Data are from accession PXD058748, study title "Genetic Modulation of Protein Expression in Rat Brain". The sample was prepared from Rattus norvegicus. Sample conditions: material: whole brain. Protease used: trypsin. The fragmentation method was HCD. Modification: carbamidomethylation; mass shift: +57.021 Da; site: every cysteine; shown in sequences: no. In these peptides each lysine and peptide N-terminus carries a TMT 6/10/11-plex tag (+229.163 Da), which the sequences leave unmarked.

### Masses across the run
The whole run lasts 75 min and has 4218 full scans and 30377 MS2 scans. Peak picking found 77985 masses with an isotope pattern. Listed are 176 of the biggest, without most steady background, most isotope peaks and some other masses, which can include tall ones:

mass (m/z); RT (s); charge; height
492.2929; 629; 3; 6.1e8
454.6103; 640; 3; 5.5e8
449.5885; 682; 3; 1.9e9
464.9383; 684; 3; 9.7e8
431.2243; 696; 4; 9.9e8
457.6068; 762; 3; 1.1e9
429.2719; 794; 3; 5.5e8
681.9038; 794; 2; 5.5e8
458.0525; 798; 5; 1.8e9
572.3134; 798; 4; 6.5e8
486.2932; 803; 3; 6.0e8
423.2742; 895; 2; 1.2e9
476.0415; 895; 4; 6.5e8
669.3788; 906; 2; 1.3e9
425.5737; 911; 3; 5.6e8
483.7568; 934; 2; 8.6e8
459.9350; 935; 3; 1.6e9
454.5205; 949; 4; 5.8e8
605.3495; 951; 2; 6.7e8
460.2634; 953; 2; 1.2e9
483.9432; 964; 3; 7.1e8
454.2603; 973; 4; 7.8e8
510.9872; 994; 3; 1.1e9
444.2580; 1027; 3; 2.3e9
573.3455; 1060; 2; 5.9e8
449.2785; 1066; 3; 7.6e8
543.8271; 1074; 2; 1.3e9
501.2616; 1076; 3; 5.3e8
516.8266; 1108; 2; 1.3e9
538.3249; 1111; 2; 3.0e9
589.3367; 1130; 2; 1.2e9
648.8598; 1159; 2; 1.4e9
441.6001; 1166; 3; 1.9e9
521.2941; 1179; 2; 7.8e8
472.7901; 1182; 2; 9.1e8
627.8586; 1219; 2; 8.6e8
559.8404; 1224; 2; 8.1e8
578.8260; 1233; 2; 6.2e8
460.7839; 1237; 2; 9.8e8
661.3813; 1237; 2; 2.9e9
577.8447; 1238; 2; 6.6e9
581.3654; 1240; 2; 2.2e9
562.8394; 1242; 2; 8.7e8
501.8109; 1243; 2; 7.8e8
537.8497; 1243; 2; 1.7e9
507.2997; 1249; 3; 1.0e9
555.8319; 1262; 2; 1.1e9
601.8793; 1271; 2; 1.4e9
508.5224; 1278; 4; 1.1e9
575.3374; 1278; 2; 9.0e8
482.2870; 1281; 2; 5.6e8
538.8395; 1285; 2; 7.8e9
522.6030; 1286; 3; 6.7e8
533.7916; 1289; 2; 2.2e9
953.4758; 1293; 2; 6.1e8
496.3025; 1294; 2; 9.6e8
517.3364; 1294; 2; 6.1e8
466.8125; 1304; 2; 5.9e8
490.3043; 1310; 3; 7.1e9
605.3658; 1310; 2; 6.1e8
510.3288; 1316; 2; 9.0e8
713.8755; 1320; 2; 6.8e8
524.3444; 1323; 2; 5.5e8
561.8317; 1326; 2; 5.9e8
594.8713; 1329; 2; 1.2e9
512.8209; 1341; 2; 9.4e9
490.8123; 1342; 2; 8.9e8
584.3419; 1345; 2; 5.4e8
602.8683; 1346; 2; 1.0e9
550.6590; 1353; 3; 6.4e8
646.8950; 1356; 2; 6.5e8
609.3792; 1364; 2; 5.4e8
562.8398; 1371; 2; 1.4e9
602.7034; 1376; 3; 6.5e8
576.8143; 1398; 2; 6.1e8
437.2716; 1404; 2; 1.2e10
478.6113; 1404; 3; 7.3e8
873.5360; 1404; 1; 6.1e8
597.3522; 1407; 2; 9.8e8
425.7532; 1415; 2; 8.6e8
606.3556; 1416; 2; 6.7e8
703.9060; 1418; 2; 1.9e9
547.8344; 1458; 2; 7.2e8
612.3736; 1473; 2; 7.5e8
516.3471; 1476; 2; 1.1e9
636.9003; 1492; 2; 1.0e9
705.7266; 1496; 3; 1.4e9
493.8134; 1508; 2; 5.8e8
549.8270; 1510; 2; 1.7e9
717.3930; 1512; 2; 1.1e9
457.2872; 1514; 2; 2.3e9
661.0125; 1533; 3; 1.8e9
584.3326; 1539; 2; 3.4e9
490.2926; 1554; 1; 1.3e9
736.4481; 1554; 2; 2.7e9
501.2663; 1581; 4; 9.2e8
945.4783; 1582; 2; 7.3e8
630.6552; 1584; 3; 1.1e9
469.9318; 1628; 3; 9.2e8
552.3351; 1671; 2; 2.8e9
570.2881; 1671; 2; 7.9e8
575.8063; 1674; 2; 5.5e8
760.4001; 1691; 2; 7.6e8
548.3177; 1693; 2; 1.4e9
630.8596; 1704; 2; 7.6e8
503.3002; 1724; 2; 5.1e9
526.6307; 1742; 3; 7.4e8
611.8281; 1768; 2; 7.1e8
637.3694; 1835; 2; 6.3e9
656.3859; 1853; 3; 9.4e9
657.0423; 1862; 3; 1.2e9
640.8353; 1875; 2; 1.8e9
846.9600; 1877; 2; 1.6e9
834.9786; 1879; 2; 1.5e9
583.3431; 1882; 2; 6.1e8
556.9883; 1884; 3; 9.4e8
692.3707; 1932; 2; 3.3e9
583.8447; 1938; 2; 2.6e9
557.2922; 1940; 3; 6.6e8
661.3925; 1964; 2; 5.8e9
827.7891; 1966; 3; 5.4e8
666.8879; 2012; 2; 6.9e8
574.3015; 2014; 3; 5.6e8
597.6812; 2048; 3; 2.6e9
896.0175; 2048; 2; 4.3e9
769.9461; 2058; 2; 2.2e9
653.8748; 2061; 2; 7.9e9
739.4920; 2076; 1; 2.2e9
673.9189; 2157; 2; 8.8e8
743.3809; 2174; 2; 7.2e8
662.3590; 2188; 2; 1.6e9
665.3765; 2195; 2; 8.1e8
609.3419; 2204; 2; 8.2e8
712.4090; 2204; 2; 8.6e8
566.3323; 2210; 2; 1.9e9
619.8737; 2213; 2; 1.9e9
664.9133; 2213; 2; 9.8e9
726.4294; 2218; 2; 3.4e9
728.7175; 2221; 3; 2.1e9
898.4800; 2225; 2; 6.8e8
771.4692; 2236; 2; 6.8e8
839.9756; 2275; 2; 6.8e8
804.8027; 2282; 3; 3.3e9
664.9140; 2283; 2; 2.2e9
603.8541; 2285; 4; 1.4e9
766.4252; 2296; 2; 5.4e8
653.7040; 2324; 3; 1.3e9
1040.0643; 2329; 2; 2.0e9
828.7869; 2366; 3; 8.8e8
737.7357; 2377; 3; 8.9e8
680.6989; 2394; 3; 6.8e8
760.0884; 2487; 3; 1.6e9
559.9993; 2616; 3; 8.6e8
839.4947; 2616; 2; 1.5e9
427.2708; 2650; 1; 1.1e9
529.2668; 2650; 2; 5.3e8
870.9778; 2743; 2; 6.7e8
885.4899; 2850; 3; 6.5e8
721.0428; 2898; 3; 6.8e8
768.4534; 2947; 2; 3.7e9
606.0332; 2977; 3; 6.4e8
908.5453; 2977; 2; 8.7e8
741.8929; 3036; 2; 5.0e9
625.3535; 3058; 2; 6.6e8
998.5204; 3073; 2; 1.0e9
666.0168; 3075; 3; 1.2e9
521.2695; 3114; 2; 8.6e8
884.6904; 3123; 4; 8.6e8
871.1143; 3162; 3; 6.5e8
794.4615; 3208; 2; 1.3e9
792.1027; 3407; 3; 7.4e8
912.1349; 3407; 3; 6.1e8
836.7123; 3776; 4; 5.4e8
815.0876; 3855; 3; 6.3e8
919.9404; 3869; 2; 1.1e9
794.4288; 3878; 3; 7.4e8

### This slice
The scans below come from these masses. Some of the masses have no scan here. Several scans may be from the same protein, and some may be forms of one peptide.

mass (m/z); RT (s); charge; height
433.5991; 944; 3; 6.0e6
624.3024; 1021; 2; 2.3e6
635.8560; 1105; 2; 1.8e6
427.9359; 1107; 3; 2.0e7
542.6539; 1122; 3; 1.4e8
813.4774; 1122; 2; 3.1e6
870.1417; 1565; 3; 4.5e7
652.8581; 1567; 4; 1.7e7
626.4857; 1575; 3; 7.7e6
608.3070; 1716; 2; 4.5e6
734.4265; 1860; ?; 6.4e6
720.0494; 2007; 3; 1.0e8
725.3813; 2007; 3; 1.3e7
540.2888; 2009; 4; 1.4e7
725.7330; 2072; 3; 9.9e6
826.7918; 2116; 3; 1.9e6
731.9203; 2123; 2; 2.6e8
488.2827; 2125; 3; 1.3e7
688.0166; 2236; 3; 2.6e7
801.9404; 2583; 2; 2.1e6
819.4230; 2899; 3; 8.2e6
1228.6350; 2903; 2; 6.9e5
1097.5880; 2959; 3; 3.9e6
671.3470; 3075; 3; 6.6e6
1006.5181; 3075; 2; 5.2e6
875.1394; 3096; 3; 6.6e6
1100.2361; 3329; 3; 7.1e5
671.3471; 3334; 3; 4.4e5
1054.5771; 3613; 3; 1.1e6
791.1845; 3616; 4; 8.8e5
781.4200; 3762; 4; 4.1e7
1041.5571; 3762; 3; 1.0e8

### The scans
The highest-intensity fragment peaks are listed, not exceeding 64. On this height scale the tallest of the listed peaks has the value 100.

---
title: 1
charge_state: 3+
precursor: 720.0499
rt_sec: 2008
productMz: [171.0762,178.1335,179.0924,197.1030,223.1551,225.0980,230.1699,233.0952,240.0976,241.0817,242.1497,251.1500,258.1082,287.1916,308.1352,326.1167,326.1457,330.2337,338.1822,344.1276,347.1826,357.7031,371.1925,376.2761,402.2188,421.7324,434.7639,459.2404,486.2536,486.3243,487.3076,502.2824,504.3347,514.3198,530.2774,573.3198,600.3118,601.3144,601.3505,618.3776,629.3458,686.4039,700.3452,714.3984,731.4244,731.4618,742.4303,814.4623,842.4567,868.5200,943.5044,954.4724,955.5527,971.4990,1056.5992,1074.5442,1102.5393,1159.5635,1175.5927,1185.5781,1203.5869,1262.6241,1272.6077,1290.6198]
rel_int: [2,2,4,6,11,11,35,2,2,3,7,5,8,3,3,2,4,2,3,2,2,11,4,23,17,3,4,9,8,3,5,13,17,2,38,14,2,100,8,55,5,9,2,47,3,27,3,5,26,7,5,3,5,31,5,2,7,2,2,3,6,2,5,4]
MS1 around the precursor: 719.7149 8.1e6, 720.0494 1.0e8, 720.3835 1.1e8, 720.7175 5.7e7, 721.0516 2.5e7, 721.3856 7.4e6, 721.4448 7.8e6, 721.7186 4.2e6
Peak labels: 376.2761 = y1 | 504.3347 = y2 | 618.3776 = y3 | 731.4618 = y4 | 868.5200 = y5 | 434.7639 = y5++ | 955.5527 = y6 | 1056.5992 = y7 | 287.1916 = b1 | 402.2188 = b2 | 459.2404 = b3 | 530.2774 = b4 | 601.3144 = b5 | 714.3984 = b6 | 842.4567 = b7 | 971.4990 = b8 | 1102.5393 = b9 | 1203.5869 = b10 | 1290.6198 = b11 | 486.3243 = y2-H2O | 487.3076 = y2-NH3 | 601.3505 = y3-NH3 | 954.4724 = b8-NH3 | 1185.5781 = b10-H2O | 1272.6077 = b11-H2O | 502.2824 = a4 | 573.3198 = a5 | 686.4039 = a6 | 814.4623 = a7 | 943.5044 = a8 | 1074.5442 = a9 | 1175.5927 = a10 | 1262.6241 = a11 | 197.1030 = int. SH-CO | 223.1551 = int. HI-CO | 225.0980 = int. SH | 233.0952 = int. MT | 240.0976 = int. QE-H2O | 242.1497 = int. LQ | 251.1500 = int. HI | 258.1082 = int. QE | 308.1352 = int. TSH-H2O | 326.1457 = int. TSH | 338.1822 = int. SHI | 371.1925 = int. LQE | 230.1699 = intact tag
Call: GDGAALQEMTSHINQK
Est. probability: 0.99
Source protein: Pre-rRNA-processing protein TSR2 homolog (Tsr2, A0A8I5ZLR7)

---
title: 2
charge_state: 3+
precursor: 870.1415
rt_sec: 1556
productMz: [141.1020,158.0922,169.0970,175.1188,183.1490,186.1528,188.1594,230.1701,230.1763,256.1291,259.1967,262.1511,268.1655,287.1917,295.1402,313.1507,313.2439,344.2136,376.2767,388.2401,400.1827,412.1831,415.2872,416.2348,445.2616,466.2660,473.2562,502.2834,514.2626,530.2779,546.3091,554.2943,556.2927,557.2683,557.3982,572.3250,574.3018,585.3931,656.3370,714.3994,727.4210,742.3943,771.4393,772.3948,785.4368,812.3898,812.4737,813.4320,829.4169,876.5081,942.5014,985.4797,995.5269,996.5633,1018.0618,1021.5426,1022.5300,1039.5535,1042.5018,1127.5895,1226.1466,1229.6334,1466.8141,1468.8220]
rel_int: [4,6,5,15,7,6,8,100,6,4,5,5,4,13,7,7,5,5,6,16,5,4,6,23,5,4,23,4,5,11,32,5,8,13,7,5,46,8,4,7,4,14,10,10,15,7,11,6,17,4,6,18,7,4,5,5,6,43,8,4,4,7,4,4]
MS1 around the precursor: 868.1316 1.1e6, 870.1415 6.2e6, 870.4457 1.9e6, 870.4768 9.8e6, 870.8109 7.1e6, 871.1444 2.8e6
Peak labels: 175.1188 = y1 | 262.1511 = y2 | 772.3948 = y7 | 829.4169 = y8 | 942.5014 = y9 | 1039.5535 = y10 | 727.4210 = y12++ | 812.4737 = y14++ | 287.1917 = b1 | 416.2348 = b2 | 473.2562 = b3 | 574.3018 = b4 | 742.3943 = b6 | 813.4320 = b7 | 985.4797 = b9 | 1042.5018 = b10 | 785.4368 = b13++ | 1018.0618 = b18++ | 158.0922 = y1-NH3 | 557.2683 = y5-NH3 | 812.3898 = y8-NH3 | 1021.5426 = y10-H2O | 1022.5300 = y10-NH3 | 556.2927 = b4-H2O | 259.1967 = a1 | 388.2401 = a2 | 445.2616 = a3 | 546.3091 = a4 | 714.3994 = a6 | 141.1020 = int. PA-CO | 169.0970 = int. PA | 256.1291 = int. GTP | 268.1655 = int. PLG | 295.1402 = int. PSQ-H2O | 313.1507 = int. PSQ | 400.1827 = int. PSQS | 412.1831 = int. PAAGD | 415.2872 = int. GK | 466.2660 = int. PLGPT | 585.3931 = int. GLGK | 230.1701 = intact tag
Call: GEGTPAAGDGLGKPLGPTPSQSR
Est. probability: 0.99
Source protein: Solute carrier family 12 member 2 (Slc12a2, E9PTX9)

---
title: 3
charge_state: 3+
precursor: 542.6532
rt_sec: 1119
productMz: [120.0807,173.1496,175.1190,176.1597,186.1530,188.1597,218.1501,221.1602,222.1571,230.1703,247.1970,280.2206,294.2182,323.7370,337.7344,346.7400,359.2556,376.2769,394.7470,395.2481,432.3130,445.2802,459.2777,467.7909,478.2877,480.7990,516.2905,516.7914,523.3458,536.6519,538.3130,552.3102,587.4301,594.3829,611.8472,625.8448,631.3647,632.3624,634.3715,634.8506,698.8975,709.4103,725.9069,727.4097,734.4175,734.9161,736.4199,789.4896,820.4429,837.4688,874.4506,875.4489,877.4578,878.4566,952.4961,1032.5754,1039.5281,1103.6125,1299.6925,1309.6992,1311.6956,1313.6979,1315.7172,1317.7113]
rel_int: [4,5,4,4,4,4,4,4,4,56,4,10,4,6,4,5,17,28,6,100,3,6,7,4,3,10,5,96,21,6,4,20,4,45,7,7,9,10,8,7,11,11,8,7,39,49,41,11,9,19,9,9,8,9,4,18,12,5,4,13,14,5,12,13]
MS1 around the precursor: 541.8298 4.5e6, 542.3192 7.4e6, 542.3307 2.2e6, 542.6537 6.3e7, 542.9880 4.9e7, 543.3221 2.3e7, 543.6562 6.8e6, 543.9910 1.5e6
Peak labels: 376.2769 = y1 | 523.3458 = y2 | 594.3829 = y3 | 709.4103 = y4 | 837.4688 = y5 | 952.4961 = y6 | 1039.5281 = y7 | 587.4301 = b1 | 294.2182 = b1++ | 337.7344 = b2++ | 789.4896 = b3 | 395.2481 = b3++ | 459.2777 = b4++ | 1032.5754 = b5 | 516.7914 = b5++ | 1103.6125 = b6 | 552.3102 = b6++ | 625.8448 = b7++ | 820.4429 = y5-NH3 | 536.6519 = parent-H2O+++ | 120.0807 = imm. F | 230.1703 = intact tag
Call: KSDQDAFK
Est. probability: 0.99
Source protein: Solute carrier family 12 member 2 (Slc12a2, E9PTX9)

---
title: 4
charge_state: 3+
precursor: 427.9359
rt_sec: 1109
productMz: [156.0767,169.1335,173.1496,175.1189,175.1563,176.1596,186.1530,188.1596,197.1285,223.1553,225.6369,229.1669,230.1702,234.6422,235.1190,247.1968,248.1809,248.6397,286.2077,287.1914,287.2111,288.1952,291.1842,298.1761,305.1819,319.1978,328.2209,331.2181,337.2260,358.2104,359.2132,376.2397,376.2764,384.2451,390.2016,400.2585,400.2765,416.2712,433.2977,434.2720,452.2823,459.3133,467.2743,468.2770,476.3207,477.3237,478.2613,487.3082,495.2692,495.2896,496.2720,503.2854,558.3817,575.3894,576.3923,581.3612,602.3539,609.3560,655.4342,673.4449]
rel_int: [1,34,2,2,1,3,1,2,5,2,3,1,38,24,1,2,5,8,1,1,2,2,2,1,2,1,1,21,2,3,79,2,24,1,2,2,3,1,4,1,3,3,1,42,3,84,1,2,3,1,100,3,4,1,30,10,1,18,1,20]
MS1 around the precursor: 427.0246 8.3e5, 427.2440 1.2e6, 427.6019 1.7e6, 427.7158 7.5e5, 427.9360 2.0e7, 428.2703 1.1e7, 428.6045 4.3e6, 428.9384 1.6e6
Peak labels: 376.2764 = y1 | 477.3237 = y2 | 576.3923 = y3 | 673.4449 = y4 | 337.2260 = y4++ | 359.2132 = b1 | 496.2720 = b2 | 248.6397 = b2++ | 609.3560 = b3 | 305.1819 = b3++ | 459.3133 = y2-H2O | 558.3817 = y3-H2O | 655.4342 = y4-H2O | 328.2209 = y4-H2O++ | 478.2613 = b2-H2O | 331.2181 = a1 | 468.2770 = a2 | 581.3612 = a3 | 169.1335 = int. PV-CO | 197.1285 = int. PV | 298.1761 = int. PVT | 230.1702 = intact tag
Call: EHLPVTK
Est. probability: 0.99
Source protein: Contactin associated protein family member 4 (Cntnap4, A0ABK0L7V6)

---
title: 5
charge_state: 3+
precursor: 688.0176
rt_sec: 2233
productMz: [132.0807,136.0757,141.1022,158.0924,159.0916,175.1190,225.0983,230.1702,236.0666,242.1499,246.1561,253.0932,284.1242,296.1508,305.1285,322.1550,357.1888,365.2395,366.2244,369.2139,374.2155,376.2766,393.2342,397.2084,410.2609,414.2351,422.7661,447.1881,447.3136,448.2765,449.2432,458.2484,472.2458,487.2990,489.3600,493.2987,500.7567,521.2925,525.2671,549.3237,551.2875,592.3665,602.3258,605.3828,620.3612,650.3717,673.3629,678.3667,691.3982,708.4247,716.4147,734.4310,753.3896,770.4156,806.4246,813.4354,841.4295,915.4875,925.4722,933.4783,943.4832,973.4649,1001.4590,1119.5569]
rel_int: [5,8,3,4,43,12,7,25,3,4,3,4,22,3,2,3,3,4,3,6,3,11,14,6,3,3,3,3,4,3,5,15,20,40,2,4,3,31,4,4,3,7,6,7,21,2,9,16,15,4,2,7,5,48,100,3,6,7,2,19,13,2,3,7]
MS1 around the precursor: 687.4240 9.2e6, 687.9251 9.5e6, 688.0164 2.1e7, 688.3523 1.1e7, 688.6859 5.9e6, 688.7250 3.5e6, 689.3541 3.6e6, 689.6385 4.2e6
Peak labels: 175.1190 = y1 | 246.1561 = y2 | 374.2155 = y3 | 487.2990 = y4 | 602.3258 = y5 | 673.3629 = y6 | 770.4156 = y7 | 933.4783 = y8 | 1119.5569 = y9 | 393.2342 = b1 | 521.2925 = b2 | 620.3612 = b3 | 691.3982 = b4 | 806.4246 = b5 | 943.4832 = b6 | 472.2458 = b6++ | 158.0924 = y1-NH3 | 357.1888 = y3-NH3 | 753.3896 = y7-NH3 | 925.4722 = b6-H2O | 365.2395 = a1 | 493.2987 = a2 | 592.3665 = a3 | 915.4875 = a6 | 225.0983 = int. DH-CO | 242.1499 = int. LQ | 253.0932 = int. DH | 284.1242 = int. PAD | 397.2084 = int. PADL | 447.1881 = int. YPAD | 525.2671 = int. PADLQ | 136.0757 = imm. Y | 159.0916 = imm. W | 230.1702 = intact tag
Call: YQVADHWYPADLQAR
Est. probability: 0.99
Source protein: Glutathione S-transferase theta-2 (Gstt2, P30713)

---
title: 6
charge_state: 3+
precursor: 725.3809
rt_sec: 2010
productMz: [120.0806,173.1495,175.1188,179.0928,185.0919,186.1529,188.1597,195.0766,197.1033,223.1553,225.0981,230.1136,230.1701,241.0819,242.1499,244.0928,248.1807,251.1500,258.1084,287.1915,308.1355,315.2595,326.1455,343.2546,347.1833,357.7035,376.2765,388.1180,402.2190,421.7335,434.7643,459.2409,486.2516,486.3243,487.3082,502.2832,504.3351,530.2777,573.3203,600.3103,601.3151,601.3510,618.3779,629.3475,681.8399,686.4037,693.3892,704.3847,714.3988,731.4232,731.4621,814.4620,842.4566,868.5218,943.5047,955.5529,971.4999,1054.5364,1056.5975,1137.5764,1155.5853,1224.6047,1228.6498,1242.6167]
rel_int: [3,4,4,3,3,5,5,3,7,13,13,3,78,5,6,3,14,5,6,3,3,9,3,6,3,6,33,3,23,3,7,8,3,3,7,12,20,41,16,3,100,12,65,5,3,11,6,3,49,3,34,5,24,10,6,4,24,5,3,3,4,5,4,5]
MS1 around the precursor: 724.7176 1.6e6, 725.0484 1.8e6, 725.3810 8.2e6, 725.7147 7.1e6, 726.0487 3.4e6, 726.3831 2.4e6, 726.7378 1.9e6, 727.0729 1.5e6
Compared with scan 1, the neutral mass is about 15.99 Da heavier. Shared peaks include that scan's y1, y2, y3, y4, y5, y5++, y6 and y7.
Peak labels: 376.2765 = y1 | 504.3351 = y2 | 618.3779 = y3 | 731.4621 = y4 | 868.5218 = y5 | 434.7643 = y5++ | 955.5529 = y6 | 1056.5975 = y7 | 287.1915 = b1 | 402.2190 = b2 | 459.2409 = b3 | 530.2777 = b4 | 601.3151 = b5 | 714.3988 = b6 | 842.4566 = b7 | 971.4999 = b8 | 486.3243 = y2-H2O | 487.3082 = y2-NH3 | 601.3510 = y3-NH3 | 1054.5364 = b9-CH4SO | 1155.5853 = b10-CH4SO | 1242.6167 = b11-CH4SO | 502.2832 = a4 | 573.3203 = a5 | 686.4037 = a6 | 814.4620 = a7 | 943.5047 = a8 | 197.1033 = int. SH-CO | 223.1553 = int. HI-CO | 225.0981 = int. SH | 230.1136 = int. QE-CO | 242.1499 = int. LQ | 244.0928 = int. DGA | 251.1500 = int. HI | 258.1084 = int. QE | 308.1355 = int. TSH-H2O | 326.1455 = int. TSH | 230.1701 = intact tag
Call: GDGAALQEM(+15.99)TSHINQK
Est. probability: 0.99
Source protein: Pre-rRNA-processing protein TSR2 homolog (Tsr2, A0A8I5ZLR7)

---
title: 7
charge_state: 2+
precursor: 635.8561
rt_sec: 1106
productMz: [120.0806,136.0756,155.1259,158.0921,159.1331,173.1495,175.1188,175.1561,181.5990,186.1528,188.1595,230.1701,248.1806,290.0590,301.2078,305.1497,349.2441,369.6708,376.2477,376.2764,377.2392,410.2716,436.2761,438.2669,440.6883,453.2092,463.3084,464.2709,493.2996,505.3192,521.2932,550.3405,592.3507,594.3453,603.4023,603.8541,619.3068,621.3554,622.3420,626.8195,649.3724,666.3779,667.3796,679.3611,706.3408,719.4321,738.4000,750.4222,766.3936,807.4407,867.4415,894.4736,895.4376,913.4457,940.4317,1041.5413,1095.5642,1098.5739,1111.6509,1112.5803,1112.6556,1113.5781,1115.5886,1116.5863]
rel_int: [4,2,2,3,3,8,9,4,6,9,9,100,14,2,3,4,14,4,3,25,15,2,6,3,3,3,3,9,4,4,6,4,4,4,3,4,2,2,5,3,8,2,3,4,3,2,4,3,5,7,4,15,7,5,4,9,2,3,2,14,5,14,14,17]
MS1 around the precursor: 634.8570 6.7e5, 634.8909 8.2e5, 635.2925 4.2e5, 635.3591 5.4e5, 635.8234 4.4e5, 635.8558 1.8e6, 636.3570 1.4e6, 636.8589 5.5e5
Peak labels: 376.2764 = y1 | 505.3192 = y2 | 592.3507 = y3 | 649.3724 = y4 | 750.4222 = y5 | 807.4407 = y6 | 894.4736 = y7 | 377.2392 = b1 | 464.2709 = b2 | 521.2932 = b3 | 622.3420 = b4 | 679.3611 = b5 | 766.3936 = b6 | 895.4376 = b7 | 349.2441 = a1 | 436.2761 = a2 | 493.2996 = a3 | 594.3453 = a4 | 738.4000 = a6 | 867.4415 = a7 | 120.0806 = imm. F | 230.1701 = intact tag
Call: FSGTGSEK
Est. probability: 0.99
Source protein: Ig-like domain-containing protein (ENSRNOG00000069901, A0A8I6AJF8)

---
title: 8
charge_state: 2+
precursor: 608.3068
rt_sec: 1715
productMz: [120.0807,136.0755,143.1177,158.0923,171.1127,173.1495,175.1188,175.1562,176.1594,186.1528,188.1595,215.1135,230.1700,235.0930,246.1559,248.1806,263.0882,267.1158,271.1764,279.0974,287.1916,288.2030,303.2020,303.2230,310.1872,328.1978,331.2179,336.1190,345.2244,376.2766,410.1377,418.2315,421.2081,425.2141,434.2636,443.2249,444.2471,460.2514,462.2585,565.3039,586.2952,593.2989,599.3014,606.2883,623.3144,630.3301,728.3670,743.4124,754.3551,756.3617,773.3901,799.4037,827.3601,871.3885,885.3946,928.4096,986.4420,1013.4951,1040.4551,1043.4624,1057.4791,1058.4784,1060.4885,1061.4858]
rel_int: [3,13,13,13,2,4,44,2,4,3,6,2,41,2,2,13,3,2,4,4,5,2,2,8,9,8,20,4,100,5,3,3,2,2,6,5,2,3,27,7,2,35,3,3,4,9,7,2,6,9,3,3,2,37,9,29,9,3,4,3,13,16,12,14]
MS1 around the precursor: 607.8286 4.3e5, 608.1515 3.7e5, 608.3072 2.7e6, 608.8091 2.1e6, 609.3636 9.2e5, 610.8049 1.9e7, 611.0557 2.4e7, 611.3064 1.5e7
Peak labels: 175.1188 = y1 | 288.2030 = y2 | 345.2244 = y3 | 460.2514 = y4 | 623.3144 = y5 | 754.3551 = y6 | 885.3946 = y7 | 331.2179 = b1 | 462.2585 = b2 | 593.2989 = b3 | 756.3617 = b4 | 871.3885 = b5 | 928.4096 = b6 | 158.0923 = y1-NH3 | 271.1764 = y2-NH3 | 328.1978 = y3-NH3 | 443.2249 = y4-NH3 | 606.2883 = y5-NH3 | 444.2471 = b2-H2O | 303.2230 = a1 | 434.2636 = a2 | 565.3039 = a3 | 728.3670 = a4 | 599.3014 = parent-H2O++ | 143.1177 = int. GI-CO | 171.1127 = int. GI | 235.0930 = int. MM-CO | 263.0882 = int. MM | 279.0974 = int. YD | 336.1190 = int. YDG | 410.1377 = int. MYD | 136.0755 = imm. Y | 230.1700 = intact tag
Call: TMMYDGIR
Est. probability: 0.99
Source protein: RalA-binding protein 1 (Ralbp1, Q62796)

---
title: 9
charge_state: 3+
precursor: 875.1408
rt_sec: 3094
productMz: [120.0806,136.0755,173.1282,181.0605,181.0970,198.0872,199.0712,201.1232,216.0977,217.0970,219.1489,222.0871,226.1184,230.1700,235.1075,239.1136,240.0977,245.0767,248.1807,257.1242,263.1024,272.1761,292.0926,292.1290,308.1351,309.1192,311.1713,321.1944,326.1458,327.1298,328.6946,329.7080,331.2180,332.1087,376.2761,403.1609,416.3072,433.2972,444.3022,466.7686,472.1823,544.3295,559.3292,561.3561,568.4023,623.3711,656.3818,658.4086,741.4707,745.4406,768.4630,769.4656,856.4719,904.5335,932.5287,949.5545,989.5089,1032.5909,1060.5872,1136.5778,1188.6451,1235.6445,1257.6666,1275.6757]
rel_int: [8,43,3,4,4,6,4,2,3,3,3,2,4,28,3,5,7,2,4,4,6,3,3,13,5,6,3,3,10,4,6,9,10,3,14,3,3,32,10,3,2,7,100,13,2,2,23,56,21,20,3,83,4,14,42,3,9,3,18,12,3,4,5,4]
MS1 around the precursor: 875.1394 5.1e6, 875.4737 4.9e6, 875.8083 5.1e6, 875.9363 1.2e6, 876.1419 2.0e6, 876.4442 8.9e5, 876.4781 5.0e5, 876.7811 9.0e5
Peak labels: 376.2761 = y1 | 433.2972 = y2 | 561.3561 = y3 | 658.4086 = y4 | 329.7080 = y4++ | 745.4406 = y5 | 989.5089 = y7 | 1136.5778 = y8 | 1235.6445 = y9 | 331.2180 = b1 | 444.3022 = b2 | 559.3292 = b3 | 656.3818 = b4 | 769.4656 = b5 | 932.5287 = b6 | 1060.5872 = b7 | 1188.6451 = b8 | 1275.6757 = b9 | 544.3295 = y3-NH3 | 321.1944 = y4-NH3++ | 856.4719 = y6-H2O | 1257.6666 = b9-H2O | 416.3072 = a2 | 741.4707 = a5 | 904.5335 = a6 | 1032.5909 = a7 | 173.1282 = int. SL-CO | 198.0872 = int. QS-H2O | 201.1232 = int. SL | 216.0977 = int. QS | 226.1184 = int. PQ | 235.1075 = int. FD-CO | 245.0767 = int. DE | 257.1242 = int. QQ | 263.1024 = int. FD | 292.1290 = int. YQ | 332.1087 = int. DES | 120.0806 = imm. F | 136.0755 = imm. Y | 230.1700 = intact tag
Call: TLDPLYQQSLVFDESPQGK
Est. probability: 0.99
Source protein: Regulating synaptic membrane exocytosis protein 1 (Rims1, Q9JIR4)

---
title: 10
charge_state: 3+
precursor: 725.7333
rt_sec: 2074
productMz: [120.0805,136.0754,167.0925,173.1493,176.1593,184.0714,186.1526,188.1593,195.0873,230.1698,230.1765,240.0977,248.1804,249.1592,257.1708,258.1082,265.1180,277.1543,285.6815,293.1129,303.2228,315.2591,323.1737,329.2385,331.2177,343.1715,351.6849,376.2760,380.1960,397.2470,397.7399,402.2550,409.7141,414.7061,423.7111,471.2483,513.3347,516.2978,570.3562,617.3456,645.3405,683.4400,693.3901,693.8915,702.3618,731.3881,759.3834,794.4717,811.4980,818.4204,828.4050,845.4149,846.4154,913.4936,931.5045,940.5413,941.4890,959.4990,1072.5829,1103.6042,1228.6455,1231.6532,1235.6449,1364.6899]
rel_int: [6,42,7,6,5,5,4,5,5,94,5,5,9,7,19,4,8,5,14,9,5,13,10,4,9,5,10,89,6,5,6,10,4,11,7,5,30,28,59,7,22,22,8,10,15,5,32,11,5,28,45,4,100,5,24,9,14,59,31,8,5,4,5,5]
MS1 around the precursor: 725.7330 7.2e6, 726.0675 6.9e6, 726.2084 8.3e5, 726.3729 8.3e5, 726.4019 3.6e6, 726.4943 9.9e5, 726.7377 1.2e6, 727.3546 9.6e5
Peak labels: 376.2760 = y1 | 513.3347 = y2 | 257.1708 = y2++ | 570.3562 = y3 | 285.6815 = y3++ | 683.4400 = y4 | 811.4980 = y5 | 940.5413 = y6 | 1103.6042 = y7 | 331.2177 = b1 | 402.2550 = b2 | 516.2978 = b3 | 645.3405 = b4 | 702.3618 = b5 | 759.3834 = b6 | 846.4154 = b7 | 959.4990 = b8 | 1072.5829 = b9 | 1235.6449 = b10 | 1364.6899 = b11 | 794.4717 = y5-NH3 | 397.7399 = y5-NH3++ | 828.4050 = b7-H2O | 941.4890 = b8-H2O | 303.2228 = a1 | 617.3456 = a4 | 731.3881 = a6 | 818.4204 = a7 | 931.5045 = a8 | 167.0925 = int. GH-CO | 195.0873 = int. GH | 240.0977 = int. EQ-H2O | 249.1592 = int. LY-CO | 258.1082 = int. EQ | 265.1180 = int. YE-CO | 277.1543 = int. LY | 293.1129 = int. YE | 136.0754 = imm. Y | 230.1698 = intact tag
Call: TANEGGSLLYEQLGHK
Est. probability: 0.99
Source protein: Sodium-coupled neutral amino acid symporter 2 (Slc38a2, Q9JHE5)

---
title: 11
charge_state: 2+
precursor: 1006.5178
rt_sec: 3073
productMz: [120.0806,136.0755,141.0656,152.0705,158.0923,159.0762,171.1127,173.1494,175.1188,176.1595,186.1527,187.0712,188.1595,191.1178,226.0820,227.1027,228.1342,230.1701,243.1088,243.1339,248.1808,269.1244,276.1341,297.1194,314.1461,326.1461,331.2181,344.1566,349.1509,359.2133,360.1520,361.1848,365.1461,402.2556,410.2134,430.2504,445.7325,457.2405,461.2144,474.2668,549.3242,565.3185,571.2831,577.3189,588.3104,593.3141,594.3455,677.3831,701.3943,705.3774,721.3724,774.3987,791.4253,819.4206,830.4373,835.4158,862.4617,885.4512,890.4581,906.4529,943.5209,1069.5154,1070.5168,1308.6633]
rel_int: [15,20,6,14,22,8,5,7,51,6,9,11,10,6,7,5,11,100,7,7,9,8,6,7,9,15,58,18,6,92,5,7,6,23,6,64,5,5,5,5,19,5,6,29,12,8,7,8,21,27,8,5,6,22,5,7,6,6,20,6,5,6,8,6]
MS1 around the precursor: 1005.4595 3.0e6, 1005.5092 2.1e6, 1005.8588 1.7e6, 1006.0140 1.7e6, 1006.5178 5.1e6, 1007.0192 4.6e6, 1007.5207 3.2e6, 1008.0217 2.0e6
Peak labels: 175.1188 = y1 | 361.1848 = y3 | 474.2668 = y4 | 588.3104 = y6 | 701.3943 = y7 | 830.4373 = y8 | 943.5209 = y9 | 331.2181 = b1 | 593.3141 = b3 | 721.3724 = b4 | 835.4158 = b5 | 906.4529 = b6 | 1069.5154 = b7 | 158.0923 = y1-NH3 | 344.1566 = y3-NH3 | 457.2405 = y4-NH3 | 571.2831 = y6-NH3 | 565.3185 = a3 | 228.1342 = int. LGG | 314.1461 = int. QNA | 349.1509 = int. NAY | 461.2144 = int. FQNA | 120.0806 = imm. F | 136.0755 = imm. Y | 230.1701 = intact tag
Call: TDFQNAYIELGGLGER
Est. probability: 0.99
Source protein: Sodium/potassium-transporting ATPase subunit alpha-4 (Atp1a4, Q64541)

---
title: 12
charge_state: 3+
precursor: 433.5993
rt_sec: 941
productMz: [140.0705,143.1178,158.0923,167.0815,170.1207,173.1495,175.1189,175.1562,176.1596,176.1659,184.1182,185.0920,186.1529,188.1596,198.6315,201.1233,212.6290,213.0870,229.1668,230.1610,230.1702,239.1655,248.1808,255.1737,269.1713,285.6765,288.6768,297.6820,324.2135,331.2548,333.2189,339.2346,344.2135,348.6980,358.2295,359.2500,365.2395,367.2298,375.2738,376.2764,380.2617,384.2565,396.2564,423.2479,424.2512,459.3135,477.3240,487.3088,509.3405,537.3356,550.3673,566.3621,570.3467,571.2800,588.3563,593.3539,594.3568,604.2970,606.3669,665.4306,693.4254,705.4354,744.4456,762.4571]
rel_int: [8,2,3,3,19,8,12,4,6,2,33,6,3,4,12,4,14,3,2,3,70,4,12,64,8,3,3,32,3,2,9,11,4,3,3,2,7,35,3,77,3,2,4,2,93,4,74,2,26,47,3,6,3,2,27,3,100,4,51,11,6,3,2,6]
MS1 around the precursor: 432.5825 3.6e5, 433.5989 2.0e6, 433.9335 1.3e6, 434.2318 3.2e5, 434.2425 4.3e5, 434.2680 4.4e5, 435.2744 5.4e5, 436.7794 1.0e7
Peak labels: 376.2764 = y1 | 477.3240 = y2 | 239.1655 = y2++ | 606.3669 = y3 | 705.4354 = y4 | 762.4571 = y5 | 367.2298 = b1 | 184.1182 = b1++ | 424.2512 = b2 | 212.6290 = b2++ | 537.3356 = b3 | 269.1713 = b3++ | 594.3568 = b4 | 297.6820 = b4++ | 693.4254 = b5 | 359.2500 = y1-NH3 | 459.3135 = y2-H2O | 230.1610 = y2-H2O++ | 588.3563 = y3-H2O | 344.2135 = y4-H2O++ | 744.4456 = y5-H2O | 288.6768 = b4-H2O++ | 339.2346 = a1 | 396.2564 = a2 | 509.3405 = a3 | 566.3621 = a4 | 665.4306 = a5 | 230.1702 = intact tag
Call: HGLGVETK
Est. probability: 0.99
Source protein: Junctophilin (Jph1, A6JF93)

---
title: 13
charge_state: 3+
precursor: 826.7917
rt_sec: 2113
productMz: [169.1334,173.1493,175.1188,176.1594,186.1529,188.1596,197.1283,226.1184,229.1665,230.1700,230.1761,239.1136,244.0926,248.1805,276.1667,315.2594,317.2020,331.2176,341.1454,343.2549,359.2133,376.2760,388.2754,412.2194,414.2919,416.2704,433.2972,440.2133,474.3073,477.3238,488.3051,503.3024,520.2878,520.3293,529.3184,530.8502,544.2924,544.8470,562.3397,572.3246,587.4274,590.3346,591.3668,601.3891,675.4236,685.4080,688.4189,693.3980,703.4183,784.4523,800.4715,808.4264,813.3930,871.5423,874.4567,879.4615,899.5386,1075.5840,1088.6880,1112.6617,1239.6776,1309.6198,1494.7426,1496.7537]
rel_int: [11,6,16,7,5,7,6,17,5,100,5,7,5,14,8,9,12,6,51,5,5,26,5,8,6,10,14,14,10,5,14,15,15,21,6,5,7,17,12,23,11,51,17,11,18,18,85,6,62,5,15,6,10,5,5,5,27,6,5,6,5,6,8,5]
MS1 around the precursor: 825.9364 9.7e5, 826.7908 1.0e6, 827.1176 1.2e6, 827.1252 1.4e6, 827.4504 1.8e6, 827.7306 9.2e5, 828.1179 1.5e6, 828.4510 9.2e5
Peak labels: 376.2760 = y1 | 433.2972 = y2 | 520.3293 = y3 | 591.3668 = y4 | 688.4189 = y5 | 317.2020 = b1 | 416.2704 = b2 | 503.3024 = b3 | 590.3346 = b4 | 703.4183 = b5 | 800.4715 = b6 | 899.5386 = b7 | 1239.6776 = b10 | 572.3246 = b4-H2O | 685.4080 = b5-H2O | 388.2754 = a2 | 562.3397 = a4 | 675.4236 = a5 | 871.5423 = a7 | 169.1334 = int. PV-CO | 197.1283 = int. PV | 226.1184 = int. PQ | 239.1136 = int. TH | 244.0926 = int. QD | 341.1454 = int. PQD | 440.2133 = int. VPQD | 230.1700 = intact tag
Call: SVSSIPVPQDVVDTHPASGK
Est. probability: 0.99
Source protein: Autophagy-related protein 16-1 (Atg16l1, A0A0G2K9U6)

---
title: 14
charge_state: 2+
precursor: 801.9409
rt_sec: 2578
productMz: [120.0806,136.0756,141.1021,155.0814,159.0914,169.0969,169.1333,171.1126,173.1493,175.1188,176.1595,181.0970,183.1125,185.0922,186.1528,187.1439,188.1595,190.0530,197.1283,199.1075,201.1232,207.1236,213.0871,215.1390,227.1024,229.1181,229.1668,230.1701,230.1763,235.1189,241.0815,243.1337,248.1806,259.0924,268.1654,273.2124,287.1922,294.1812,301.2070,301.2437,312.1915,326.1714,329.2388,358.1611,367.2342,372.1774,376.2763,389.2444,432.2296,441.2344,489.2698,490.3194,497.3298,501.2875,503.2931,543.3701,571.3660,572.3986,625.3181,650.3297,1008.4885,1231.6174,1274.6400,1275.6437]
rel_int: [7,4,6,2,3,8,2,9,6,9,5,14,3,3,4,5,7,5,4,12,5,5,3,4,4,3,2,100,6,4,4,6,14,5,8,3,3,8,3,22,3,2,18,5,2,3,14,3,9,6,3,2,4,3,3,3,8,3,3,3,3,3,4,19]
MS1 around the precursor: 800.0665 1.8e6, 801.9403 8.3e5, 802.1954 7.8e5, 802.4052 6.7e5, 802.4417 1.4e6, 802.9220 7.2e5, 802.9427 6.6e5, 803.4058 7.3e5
Peak labels: 175.1188 = y1 | 650.3297 = y5 | 1274.6400 = y11 | 329.2388 = b1 | 497.3298 = b3 | 301.2437 = a1 | 230.1701 = intact tag
Call: VPAVVEELCTTR
Est. probability: 0.90
Source protein: Atypical kinase COQ8B, mitochondrial (Coq8b, Q6AY19)

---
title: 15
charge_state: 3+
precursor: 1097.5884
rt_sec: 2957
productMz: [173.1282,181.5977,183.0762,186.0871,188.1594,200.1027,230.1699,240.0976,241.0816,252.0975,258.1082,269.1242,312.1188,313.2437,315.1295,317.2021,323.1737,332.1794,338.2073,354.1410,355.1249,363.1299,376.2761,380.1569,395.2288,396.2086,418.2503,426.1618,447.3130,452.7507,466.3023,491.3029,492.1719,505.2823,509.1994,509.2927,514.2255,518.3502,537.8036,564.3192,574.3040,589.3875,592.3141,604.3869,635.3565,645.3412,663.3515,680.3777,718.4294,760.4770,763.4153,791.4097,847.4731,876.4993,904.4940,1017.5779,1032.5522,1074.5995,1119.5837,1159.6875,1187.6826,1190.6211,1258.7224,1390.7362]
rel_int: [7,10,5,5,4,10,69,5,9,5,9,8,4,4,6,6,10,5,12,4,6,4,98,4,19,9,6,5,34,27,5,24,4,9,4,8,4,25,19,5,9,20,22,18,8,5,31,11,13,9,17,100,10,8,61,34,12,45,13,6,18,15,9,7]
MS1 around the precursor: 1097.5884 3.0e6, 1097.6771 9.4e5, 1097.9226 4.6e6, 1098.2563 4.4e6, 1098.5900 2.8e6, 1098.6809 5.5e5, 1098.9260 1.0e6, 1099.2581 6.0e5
Peak labels: 376.2761 = y1 | 447.3130 = y2 | 518.3502 = y3 | 589.3875 = y4 | 718.4294 = y5 | 847.4731 = y6 | 1032.5522 = y8 | 1119.5837 = y9 | 1190.6211 = y10 | 1390.7362 = y12 | 317.2021 = b1 | 418.2503 = b2 | 505.2823 = b3 | 592.3141 = b4 | 663.3515 = b5 | 791.4097 = b6 | 904.4940 = b7 | 1017.5779 = b8 | 1074.5995 = b9 | 1187.6826 = b10 | 1258.7224 = b11 | 574.3040 = b4-H2O | 645.3412 = b5-H2O | 564.3192 = a4 | 635.3565 = a5 | 763.4153 = a6 | 876.4993 = a7 | 1159.6875 = a10 | 186.0871 = int. NA | 200.1027 = int. AQ | 240.0976 = int. QE-H2O | 258.1082 = int. QE | 315.1295 = int. ENA | 230.1699 = intact tag
Call: STSSAQLLGLAQENATVSIASGQEEAAAK
Est. probability: 0.99
Source protein: Protein phosphatase 1 regulatory subunit 21 (Ppp1r21, F1LYZ8)

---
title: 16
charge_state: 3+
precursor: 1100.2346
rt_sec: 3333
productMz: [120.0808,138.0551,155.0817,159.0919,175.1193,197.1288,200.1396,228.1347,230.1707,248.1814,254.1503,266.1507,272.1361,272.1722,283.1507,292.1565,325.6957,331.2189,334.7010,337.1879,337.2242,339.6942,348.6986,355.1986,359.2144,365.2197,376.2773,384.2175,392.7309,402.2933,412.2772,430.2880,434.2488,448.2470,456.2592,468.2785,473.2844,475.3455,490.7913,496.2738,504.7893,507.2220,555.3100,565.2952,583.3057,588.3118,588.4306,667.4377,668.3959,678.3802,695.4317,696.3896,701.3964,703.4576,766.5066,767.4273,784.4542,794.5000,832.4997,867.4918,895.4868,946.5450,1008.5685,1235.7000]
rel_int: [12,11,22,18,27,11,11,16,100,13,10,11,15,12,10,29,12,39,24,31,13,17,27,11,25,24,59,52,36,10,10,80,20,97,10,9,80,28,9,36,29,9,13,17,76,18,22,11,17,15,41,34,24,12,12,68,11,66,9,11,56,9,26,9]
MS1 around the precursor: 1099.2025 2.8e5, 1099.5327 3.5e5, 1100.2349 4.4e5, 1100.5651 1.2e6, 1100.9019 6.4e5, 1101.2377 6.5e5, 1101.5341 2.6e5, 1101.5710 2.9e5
Peak labels: 376.2773 = y1 | 475.3455 = y2 | 588.4306 = y3 | 703.4576 = y4 | 832.4997 = y5 | 946.5450 = y6 | 359.2144 = b1 | 496.2738 = b2 | 583.3057 = b3 | 292.1565 = b3++ | 696.3896 = b4 | 348.6986 = b4++ | 767.4273 = b5 | 384.2175 = b5++ | 895.4868 = b6 | 448.2470 = b6++ | 1008.5685 = b7 | 504.7893 = b7++ | 1235.7000 = b9 | 565.2952 = b3-H2O | 283.1507 = b3-H2O++ | 678.3802 = b4-H2O | 339.6942 = b4-H2O++ | 331.2189 = a1 | 468.2785 = a2 | 555.3100 = a3 | 668.3959 = a4 | 867.4918 = a6 | 200.1396 = int. IN-CO | 228.1347 = int. IN | 159.0919 = imm. W | 230.1707 = intact tag
Call: EHSIAQLINLQNADGSWDMNEDLVK
Est. probability: 0.99
Source protein: von Willebrand factor A domain-containing protein 5A (Vwa5al1, D4A1U8)

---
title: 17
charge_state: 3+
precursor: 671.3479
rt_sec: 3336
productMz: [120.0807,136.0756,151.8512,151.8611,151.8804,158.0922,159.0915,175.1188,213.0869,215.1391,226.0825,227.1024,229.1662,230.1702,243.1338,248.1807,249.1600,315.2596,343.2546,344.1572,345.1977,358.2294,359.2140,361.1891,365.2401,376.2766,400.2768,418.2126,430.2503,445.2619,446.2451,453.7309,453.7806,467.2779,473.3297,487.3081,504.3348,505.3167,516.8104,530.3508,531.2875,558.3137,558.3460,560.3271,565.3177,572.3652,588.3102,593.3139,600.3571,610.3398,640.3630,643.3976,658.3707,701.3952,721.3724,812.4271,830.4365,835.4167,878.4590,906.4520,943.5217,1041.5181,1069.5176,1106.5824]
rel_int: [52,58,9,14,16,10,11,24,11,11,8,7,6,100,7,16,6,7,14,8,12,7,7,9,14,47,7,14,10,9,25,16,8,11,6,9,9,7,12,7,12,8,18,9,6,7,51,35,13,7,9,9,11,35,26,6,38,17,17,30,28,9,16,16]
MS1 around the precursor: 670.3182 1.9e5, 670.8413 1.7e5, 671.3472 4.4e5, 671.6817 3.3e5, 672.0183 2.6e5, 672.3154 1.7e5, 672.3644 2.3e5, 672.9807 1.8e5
Same neutral mass as scan 11, in a different charge state, but 4 min later. Shared peaks include scan 11's b5, b6, b7, y1, y6, y7, y8 and y9.
Peak labels: 175.1188 = y1 | 531.2875 = y5 | 588.3102 = y6 | 701.3952 = y7 | 830.4365 = y8 | 943.5217 = y9 | 1106.5824 = y10 | 446.2451 = b2 | 593.3139 = b3 | 721.3724 = b4 | 835.4167 = b5 | 906.4520 = b6 | 1069.5176 = b7 | 158.0922 = y1-NH3 | 344.1572 = y3-NH3 | 812.4271 = y8-H2O | 565.3177 = a3 | 878.4590 = a6 | 1041.5181 = a7 | 215.1391 = int. IE-CO | 243.1338 = int. IE | 120.0807 = imm. F | 136.0756 = imm. Y | 230.1702 = intact tag
Call: TDFQNAYIELGGLGER
Est. probability: 0.99
Source protein: Sodium/potassium-transporting ATPase subunit alpha-4 (Atp1a4, Q64541)

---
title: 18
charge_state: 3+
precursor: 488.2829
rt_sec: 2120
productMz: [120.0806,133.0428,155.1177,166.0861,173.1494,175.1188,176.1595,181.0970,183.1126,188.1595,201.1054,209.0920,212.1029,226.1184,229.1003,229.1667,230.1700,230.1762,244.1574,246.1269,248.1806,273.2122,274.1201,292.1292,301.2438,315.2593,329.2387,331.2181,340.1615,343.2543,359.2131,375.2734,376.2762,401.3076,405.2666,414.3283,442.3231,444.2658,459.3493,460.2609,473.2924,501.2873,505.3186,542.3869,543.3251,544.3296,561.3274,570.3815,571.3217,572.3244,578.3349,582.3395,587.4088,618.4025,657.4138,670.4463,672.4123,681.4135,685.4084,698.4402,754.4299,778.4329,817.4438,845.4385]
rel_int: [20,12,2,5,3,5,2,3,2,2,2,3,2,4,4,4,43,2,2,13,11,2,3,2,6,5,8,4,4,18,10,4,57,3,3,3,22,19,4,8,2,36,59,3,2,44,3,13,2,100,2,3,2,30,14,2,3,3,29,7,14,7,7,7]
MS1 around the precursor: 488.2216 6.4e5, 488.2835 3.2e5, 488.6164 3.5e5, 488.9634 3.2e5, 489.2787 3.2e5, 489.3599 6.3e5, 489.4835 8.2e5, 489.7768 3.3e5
Peak labels: 376.2762 = y1 | 505.3186 = y2 | 618.4025 = y3 | 778.4329 = y4 | 329.2387 = b1 | 444.2658 = b2 | 501.2873 = b3 | 572.3244 = b4 | 685.4084 = b5 | 845.4385 = b6 | 244.1574 = y2-H2O++ | 301.2438 = a1 | 473.2924 = a3 | 544.3296 = a4 | 657.4138 = a5 | 817.4438 = a6 | 246.1269 = int. LC-CO | 274.1201 = int. LC | 133.0428 = imm. C(cam) | 230.1700 = intact tag
Call: VDGALCLEK
Est. probability: 0.99
Source protein: Hemopexin (Hpx, P20059)

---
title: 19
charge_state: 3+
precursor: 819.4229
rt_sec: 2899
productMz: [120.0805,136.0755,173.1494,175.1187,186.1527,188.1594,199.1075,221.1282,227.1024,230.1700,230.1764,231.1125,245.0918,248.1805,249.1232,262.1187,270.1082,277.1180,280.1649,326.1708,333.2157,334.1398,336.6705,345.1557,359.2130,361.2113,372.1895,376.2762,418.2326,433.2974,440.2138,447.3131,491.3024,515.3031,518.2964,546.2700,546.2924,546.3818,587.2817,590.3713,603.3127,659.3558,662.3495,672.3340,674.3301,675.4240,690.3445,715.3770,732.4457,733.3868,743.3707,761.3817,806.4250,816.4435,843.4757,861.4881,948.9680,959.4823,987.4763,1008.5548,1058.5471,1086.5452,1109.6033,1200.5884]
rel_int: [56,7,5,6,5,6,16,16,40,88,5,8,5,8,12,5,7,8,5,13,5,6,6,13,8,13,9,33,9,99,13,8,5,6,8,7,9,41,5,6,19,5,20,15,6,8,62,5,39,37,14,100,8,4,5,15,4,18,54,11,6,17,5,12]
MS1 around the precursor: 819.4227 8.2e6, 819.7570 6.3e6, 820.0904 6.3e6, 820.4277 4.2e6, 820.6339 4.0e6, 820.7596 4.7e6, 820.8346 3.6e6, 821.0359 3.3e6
Peak labels: 376.2762 = y1 | 433.2974 = y2 | 546.3818 = y3 | 675.4240 = y4 | 732.4457 = y5 | 861.4881 = y6 | 1008.5548 = y7 | 1109.6033 = y8 | 361.2113 = b1 | 418.2326 = b2 | 546.2924 = b3 | 603.3127 = b4 | 690.3445 = b5 | 761.3817 = b6 | 987.4763 = b8 | 1086.5452 = b9 | 1200.5884 = b10 | 843.4757 = y6-H2O | 672.3340 = b5-H2O | 743.3707 = b6-H2O | 333.2157 = a1 | 518.2964 = a3 | 662.3495 = a5 | 733.3868 = a6 | 959.4823 = a8 | 1058.5471 = a9 | 199.1075 = int. PE-CO | 221.1282 = int. FT-CO | 227.1024 = int. PE | 231.1125 = int. FT-H2O | 249.1232 = int. FT | 262.1187 = int. NF | 277.1180 = int. FE | 326.1708 = int. PEV | 334.1398 = int. FEG | 440.2138 = int. PEVN | 587.2817 = int. PEVNF | 120.0805 = imm. F | 230.1700 = intact tag
Call: MGQGSAPEVNFTFEGEIGK
Est. probability: 0.99
Source protein: Latexin (Lxn, Q64361)

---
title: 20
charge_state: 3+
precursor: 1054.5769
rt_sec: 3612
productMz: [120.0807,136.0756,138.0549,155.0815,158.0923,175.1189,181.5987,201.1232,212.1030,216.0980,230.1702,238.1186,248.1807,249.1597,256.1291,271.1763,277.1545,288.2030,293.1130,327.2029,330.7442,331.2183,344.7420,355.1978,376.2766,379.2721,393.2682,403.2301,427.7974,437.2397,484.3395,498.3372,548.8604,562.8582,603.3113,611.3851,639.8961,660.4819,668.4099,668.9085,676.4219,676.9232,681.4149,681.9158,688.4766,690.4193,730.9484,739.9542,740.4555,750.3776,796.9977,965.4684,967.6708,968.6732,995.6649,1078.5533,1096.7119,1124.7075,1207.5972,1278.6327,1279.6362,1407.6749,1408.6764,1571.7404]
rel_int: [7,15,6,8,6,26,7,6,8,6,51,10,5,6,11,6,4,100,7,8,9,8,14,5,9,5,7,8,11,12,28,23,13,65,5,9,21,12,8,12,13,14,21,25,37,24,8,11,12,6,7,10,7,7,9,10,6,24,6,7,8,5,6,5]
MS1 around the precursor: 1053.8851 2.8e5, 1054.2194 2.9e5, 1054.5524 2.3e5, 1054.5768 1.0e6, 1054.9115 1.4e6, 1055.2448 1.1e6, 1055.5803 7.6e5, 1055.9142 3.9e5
Peak labels: 175.1189 = y1 | 288.2030 = y2 | 403.2301 = y3 | 603.3113 = y5 | 750.3776 = y6 | 965.4684 = y8 | 1078.5533 = y9 | 1207.5972 = y10 | 1278.6327 = y11 | 1407.6749 = y12 | 331.2183 = b1 | 688.4766 = b2 | 344.7420 = b2++ | 393.2682 = b3++ | 995.6649 = b5 | 498.3372 = b5++ | 1124.7075 = b6 | 562.8582 = b6++ | 611.3851 = b7++ | 639.8961 = b8++ | 690.4193 = b9++ | 739.9542 = b10++ | 158.0923 = y1-NH3 | 271.1763 = y2-NH3 | 681.4149 = b9-H2O++ | 730.9484 = b10-H2O++ | 660.4819 = a2 | 967.6708 = a5 | 1096.7119 = a6 | 155.0815 = int. PG | 201.1232 = int. TV | 216.0980 = int. SQ | 238.1186 = int. PGT-H2O | 249.1597 = int. LY-CO | 256.1291 = int. PGT | 277.1545 = int. LY | 293.1130 = int. YE | 355.1978 = int. PGTV | 437.2397 = int. PPLE | 120.0807 = imm. F | 136.0756 = imm. Y | 230.1702 = intact tag | 681.9158 = b9-H2O++ 13C | 740.4555 = b10++ 13C | 968.6732 = a5 13C | 1279.6362 = y11 13C | 1408.6764 = y12 13C
Call: TKPPLEPGTVLYEAELSQFAEDIR
Est. probability: 0.99
Source protein: Protein Niban 1 (Niban1, Q9ESN0)

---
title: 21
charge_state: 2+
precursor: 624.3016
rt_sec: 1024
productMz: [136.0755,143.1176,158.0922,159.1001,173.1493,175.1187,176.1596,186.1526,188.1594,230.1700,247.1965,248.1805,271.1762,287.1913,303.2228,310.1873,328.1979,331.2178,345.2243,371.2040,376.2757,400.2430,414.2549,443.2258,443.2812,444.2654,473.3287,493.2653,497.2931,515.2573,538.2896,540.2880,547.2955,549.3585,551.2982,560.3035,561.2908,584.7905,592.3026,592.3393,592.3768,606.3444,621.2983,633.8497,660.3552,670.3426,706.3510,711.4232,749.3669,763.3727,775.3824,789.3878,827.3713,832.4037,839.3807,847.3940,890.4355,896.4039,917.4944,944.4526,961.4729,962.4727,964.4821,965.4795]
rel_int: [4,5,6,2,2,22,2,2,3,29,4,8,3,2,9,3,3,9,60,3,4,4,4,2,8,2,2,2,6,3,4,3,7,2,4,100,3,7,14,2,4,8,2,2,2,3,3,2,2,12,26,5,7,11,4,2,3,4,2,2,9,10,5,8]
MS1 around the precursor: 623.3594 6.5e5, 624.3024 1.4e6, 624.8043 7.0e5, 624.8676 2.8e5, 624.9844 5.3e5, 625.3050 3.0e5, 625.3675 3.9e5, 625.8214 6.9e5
Against scan 8, the neutral mass is about 31.99 Da heavier. Recurring here: that scan's b1, y1 and y3.
Peak labels: 175.1187 = y1 | 345.2243 = y3 | 331.2178 = b1 | 158.0922 = y1-NH3 | 271.1762 = y2-NH3 | 328.1979 = y3-NH3 | 443.2258 = y4-NH3 | 706.3510 = y6-CH4SO | 414.2549 = b2-CH4SO | 561.2908 = b3-CH4SO | 839.3807 = b5-CH4SO | 896.4039 = b6-CH4SO | 303.2228 = a1 | 592.3026 = parent-CH4SO++ | 136.0755 = imm. Y | 230.1700 = intact tag
Call: TM(+15.99)M(+15.99)YDGIR
Est. probability: 0.90
Source protein: RalA-binding protein 1 (Ralbp1, Q62796)

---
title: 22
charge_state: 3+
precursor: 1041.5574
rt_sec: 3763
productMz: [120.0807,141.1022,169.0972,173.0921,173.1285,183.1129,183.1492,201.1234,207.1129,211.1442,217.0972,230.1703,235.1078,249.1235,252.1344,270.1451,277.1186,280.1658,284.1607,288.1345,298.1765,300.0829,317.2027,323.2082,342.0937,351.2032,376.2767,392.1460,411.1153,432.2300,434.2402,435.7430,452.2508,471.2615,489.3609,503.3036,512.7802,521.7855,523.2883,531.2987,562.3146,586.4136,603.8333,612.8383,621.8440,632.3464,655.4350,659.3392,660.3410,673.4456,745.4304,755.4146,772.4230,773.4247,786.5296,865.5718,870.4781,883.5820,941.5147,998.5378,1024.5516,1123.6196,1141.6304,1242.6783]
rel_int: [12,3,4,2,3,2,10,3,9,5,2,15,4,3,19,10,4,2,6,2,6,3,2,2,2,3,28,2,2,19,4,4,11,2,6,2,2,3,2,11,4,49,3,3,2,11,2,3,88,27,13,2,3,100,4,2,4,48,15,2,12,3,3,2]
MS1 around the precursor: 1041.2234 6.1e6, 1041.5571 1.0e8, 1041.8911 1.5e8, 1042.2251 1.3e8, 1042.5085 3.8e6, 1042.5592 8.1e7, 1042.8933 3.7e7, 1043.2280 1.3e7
Peak labels: 376.2767 = y1 | 489.3609 = y2 | 586.4136 = y3 | 673.4456 = y4 | 786.5296 = y5 | 883.5820 = y6 | 317.2027 = b1 | 432.2300 = b2 | 531.2987 = b3 | 660.3410 = b4 | 773.4247 = b5 | 870.4781 = b6 | 941.5147 = b7 | 1141.6304 = b9 | 1242.6783 = b10 | 655.4350 = y4-H2O | 865.5718 = y6-H2O | 755.4146 = b5-H2O | 1024.5516 = b8-H2O | 1123.6196 = b9-H2O | 503.3036 = a3 | 632.3464 = a4 | 745.4304 = a5 | 141.1022 = int. PA-CO | 169.0972 = int. PA | 173.0921 = int. AT | 173.1285 = int. TV-CO | 183.1129 = int. TV-H2O | 183.1492 = int. IP-CO | 201.1234 = int. TV | 207.1129 = int. FS-CO | 211.1442 = int. IP | 217.0972 = int. FS-H2O | 235.1078 = int. FS | 249.1235 = int. FE-CO | 252.1344 = int. PAT-H2O | 270.1451 = int. PAT | 277.1186 = int. FE | 280.1658 = int. PLS-H2O | 284.1607 = int. SVP | 298.1765 = int. PLS | 392.1460 = int. FED | 120.0807 = imm. F | 230.1703 = intact tag
Call: SDVEIPATVTAFSFEDDSVPLSPLK
Est. probability: 0.99
Source protein: Gamma-adducin (Add3, Q62847)

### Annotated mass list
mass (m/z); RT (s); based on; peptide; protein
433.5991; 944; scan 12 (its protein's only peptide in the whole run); HGLGVETK; Jph1 (rests on one peptide)
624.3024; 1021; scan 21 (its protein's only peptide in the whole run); TM(+15.99)M(+15.99)YDGIR; Ralbp1 (rests on one peptide)
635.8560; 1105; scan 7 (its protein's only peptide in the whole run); FSGTGSEK; Ig-like domain-containing protein (A0A8I6AJF8) (rests on one peptide)
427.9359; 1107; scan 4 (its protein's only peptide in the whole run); EHLPVTK; Cntnap4 (rests on one peptide)
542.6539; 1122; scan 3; KSDQDAFK; Slc12a2
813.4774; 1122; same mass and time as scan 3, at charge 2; KSDQDAFK; Slc12a2
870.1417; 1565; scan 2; GEGTPAAGDGLGKPLGPTPSQSR; Slc12a2
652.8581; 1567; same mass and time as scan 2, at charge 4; GEGTPAAGDGLGKPLGPTPSQSR; Slc12a2
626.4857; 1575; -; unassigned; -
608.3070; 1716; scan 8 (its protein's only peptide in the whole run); TMMYDGIR; Ralbp1 (rests on one peptide)
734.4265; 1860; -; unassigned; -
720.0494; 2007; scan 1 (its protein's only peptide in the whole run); GDGAALQEMTSHINQK; Tsr2 (rests on one peptide)
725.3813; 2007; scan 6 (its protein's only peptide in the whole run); GDGAALQEM(+15.99)TSHINQK; Tsr2 (rests on one peptide)
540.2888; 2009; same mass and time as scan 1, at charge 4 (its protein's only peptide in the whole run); GDGAALQEMTSHINQK; Tsr2 (rests on one peptide)
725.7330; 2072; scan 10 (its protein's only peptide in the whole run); TANEGGSLLYEQLGHK; Slc38a2 (rests on one peptide)
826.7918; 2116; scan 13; SVSSIPVPQDVVDTHPASGK; Atg16l1
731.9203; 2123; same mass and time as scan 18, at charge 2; VDGALCLEK; Hpx
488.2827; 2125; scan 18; VDGALCLEK; Hpx
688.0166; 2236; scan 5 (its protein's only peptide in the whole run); YQVADHWYPADLQAR; Gstt2 (rests on one peptide)
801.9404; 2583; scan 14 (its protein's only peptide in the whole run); VPAVVEELCTTR; Coq8b (rests on one peptide)
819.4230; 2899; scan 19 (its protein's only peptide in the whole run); MGQGSAPEVNFTFEGEIGK; Lxn (rests on one peptide)
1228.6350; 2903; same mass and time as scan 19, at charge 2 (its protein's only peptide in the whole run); MGQGSAPEVNFTFEGEIGK; Lxn (rests on one peptide)
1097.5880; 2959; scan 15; STSSAQLLGLAQENATVSIASGQEEAAAK; Ppp1r21
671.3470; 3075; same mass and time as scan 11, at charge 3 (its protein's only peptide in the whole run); TDFQNAYIELGGLGER; Atp1a4 (rests on one peptide)
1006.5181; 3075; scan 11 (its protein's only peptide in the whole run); TDFQNAYIELGGLGER; Atp1a4 (rests on one peptide)
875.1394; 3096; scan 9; TLDPLYQQSLVFDESPQGK; Rims1
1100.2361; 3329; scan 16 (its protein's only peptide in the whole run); EHSIAQLINLQNADGSWDMNEDLVK; Vwa5al1 (rests on one peptide)
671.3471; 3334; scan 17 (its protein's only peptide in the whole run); TDFQNAYIELGGLGER; Atp1a4 (rests on one peptide)
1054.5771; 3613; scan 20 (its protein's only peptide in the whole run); TKPPLEPGTVLYEAELSQFAEDIR; Niban1 (rests on one peptide)
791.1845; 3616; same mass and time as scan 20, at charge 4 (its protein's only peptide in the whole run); TKPPLEPGTVLYEAELSQFAEDIR; Niban1 (rests on one peptide)
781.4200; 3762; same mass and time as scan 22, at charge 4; SDVEIPATVTAFSFEDDSVPLSPLK; Add3
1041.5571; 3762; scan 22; SDVEIPATVTAFSFEDDSVPLSPLK; Add3

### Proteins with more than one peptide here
- Scans 2 and 3: 2 peptides of Solute carrier family 12 member 2 (Slc12a2, E9PTX9). These scans cover residues 54-76 and 950-957 of its 1203 residues.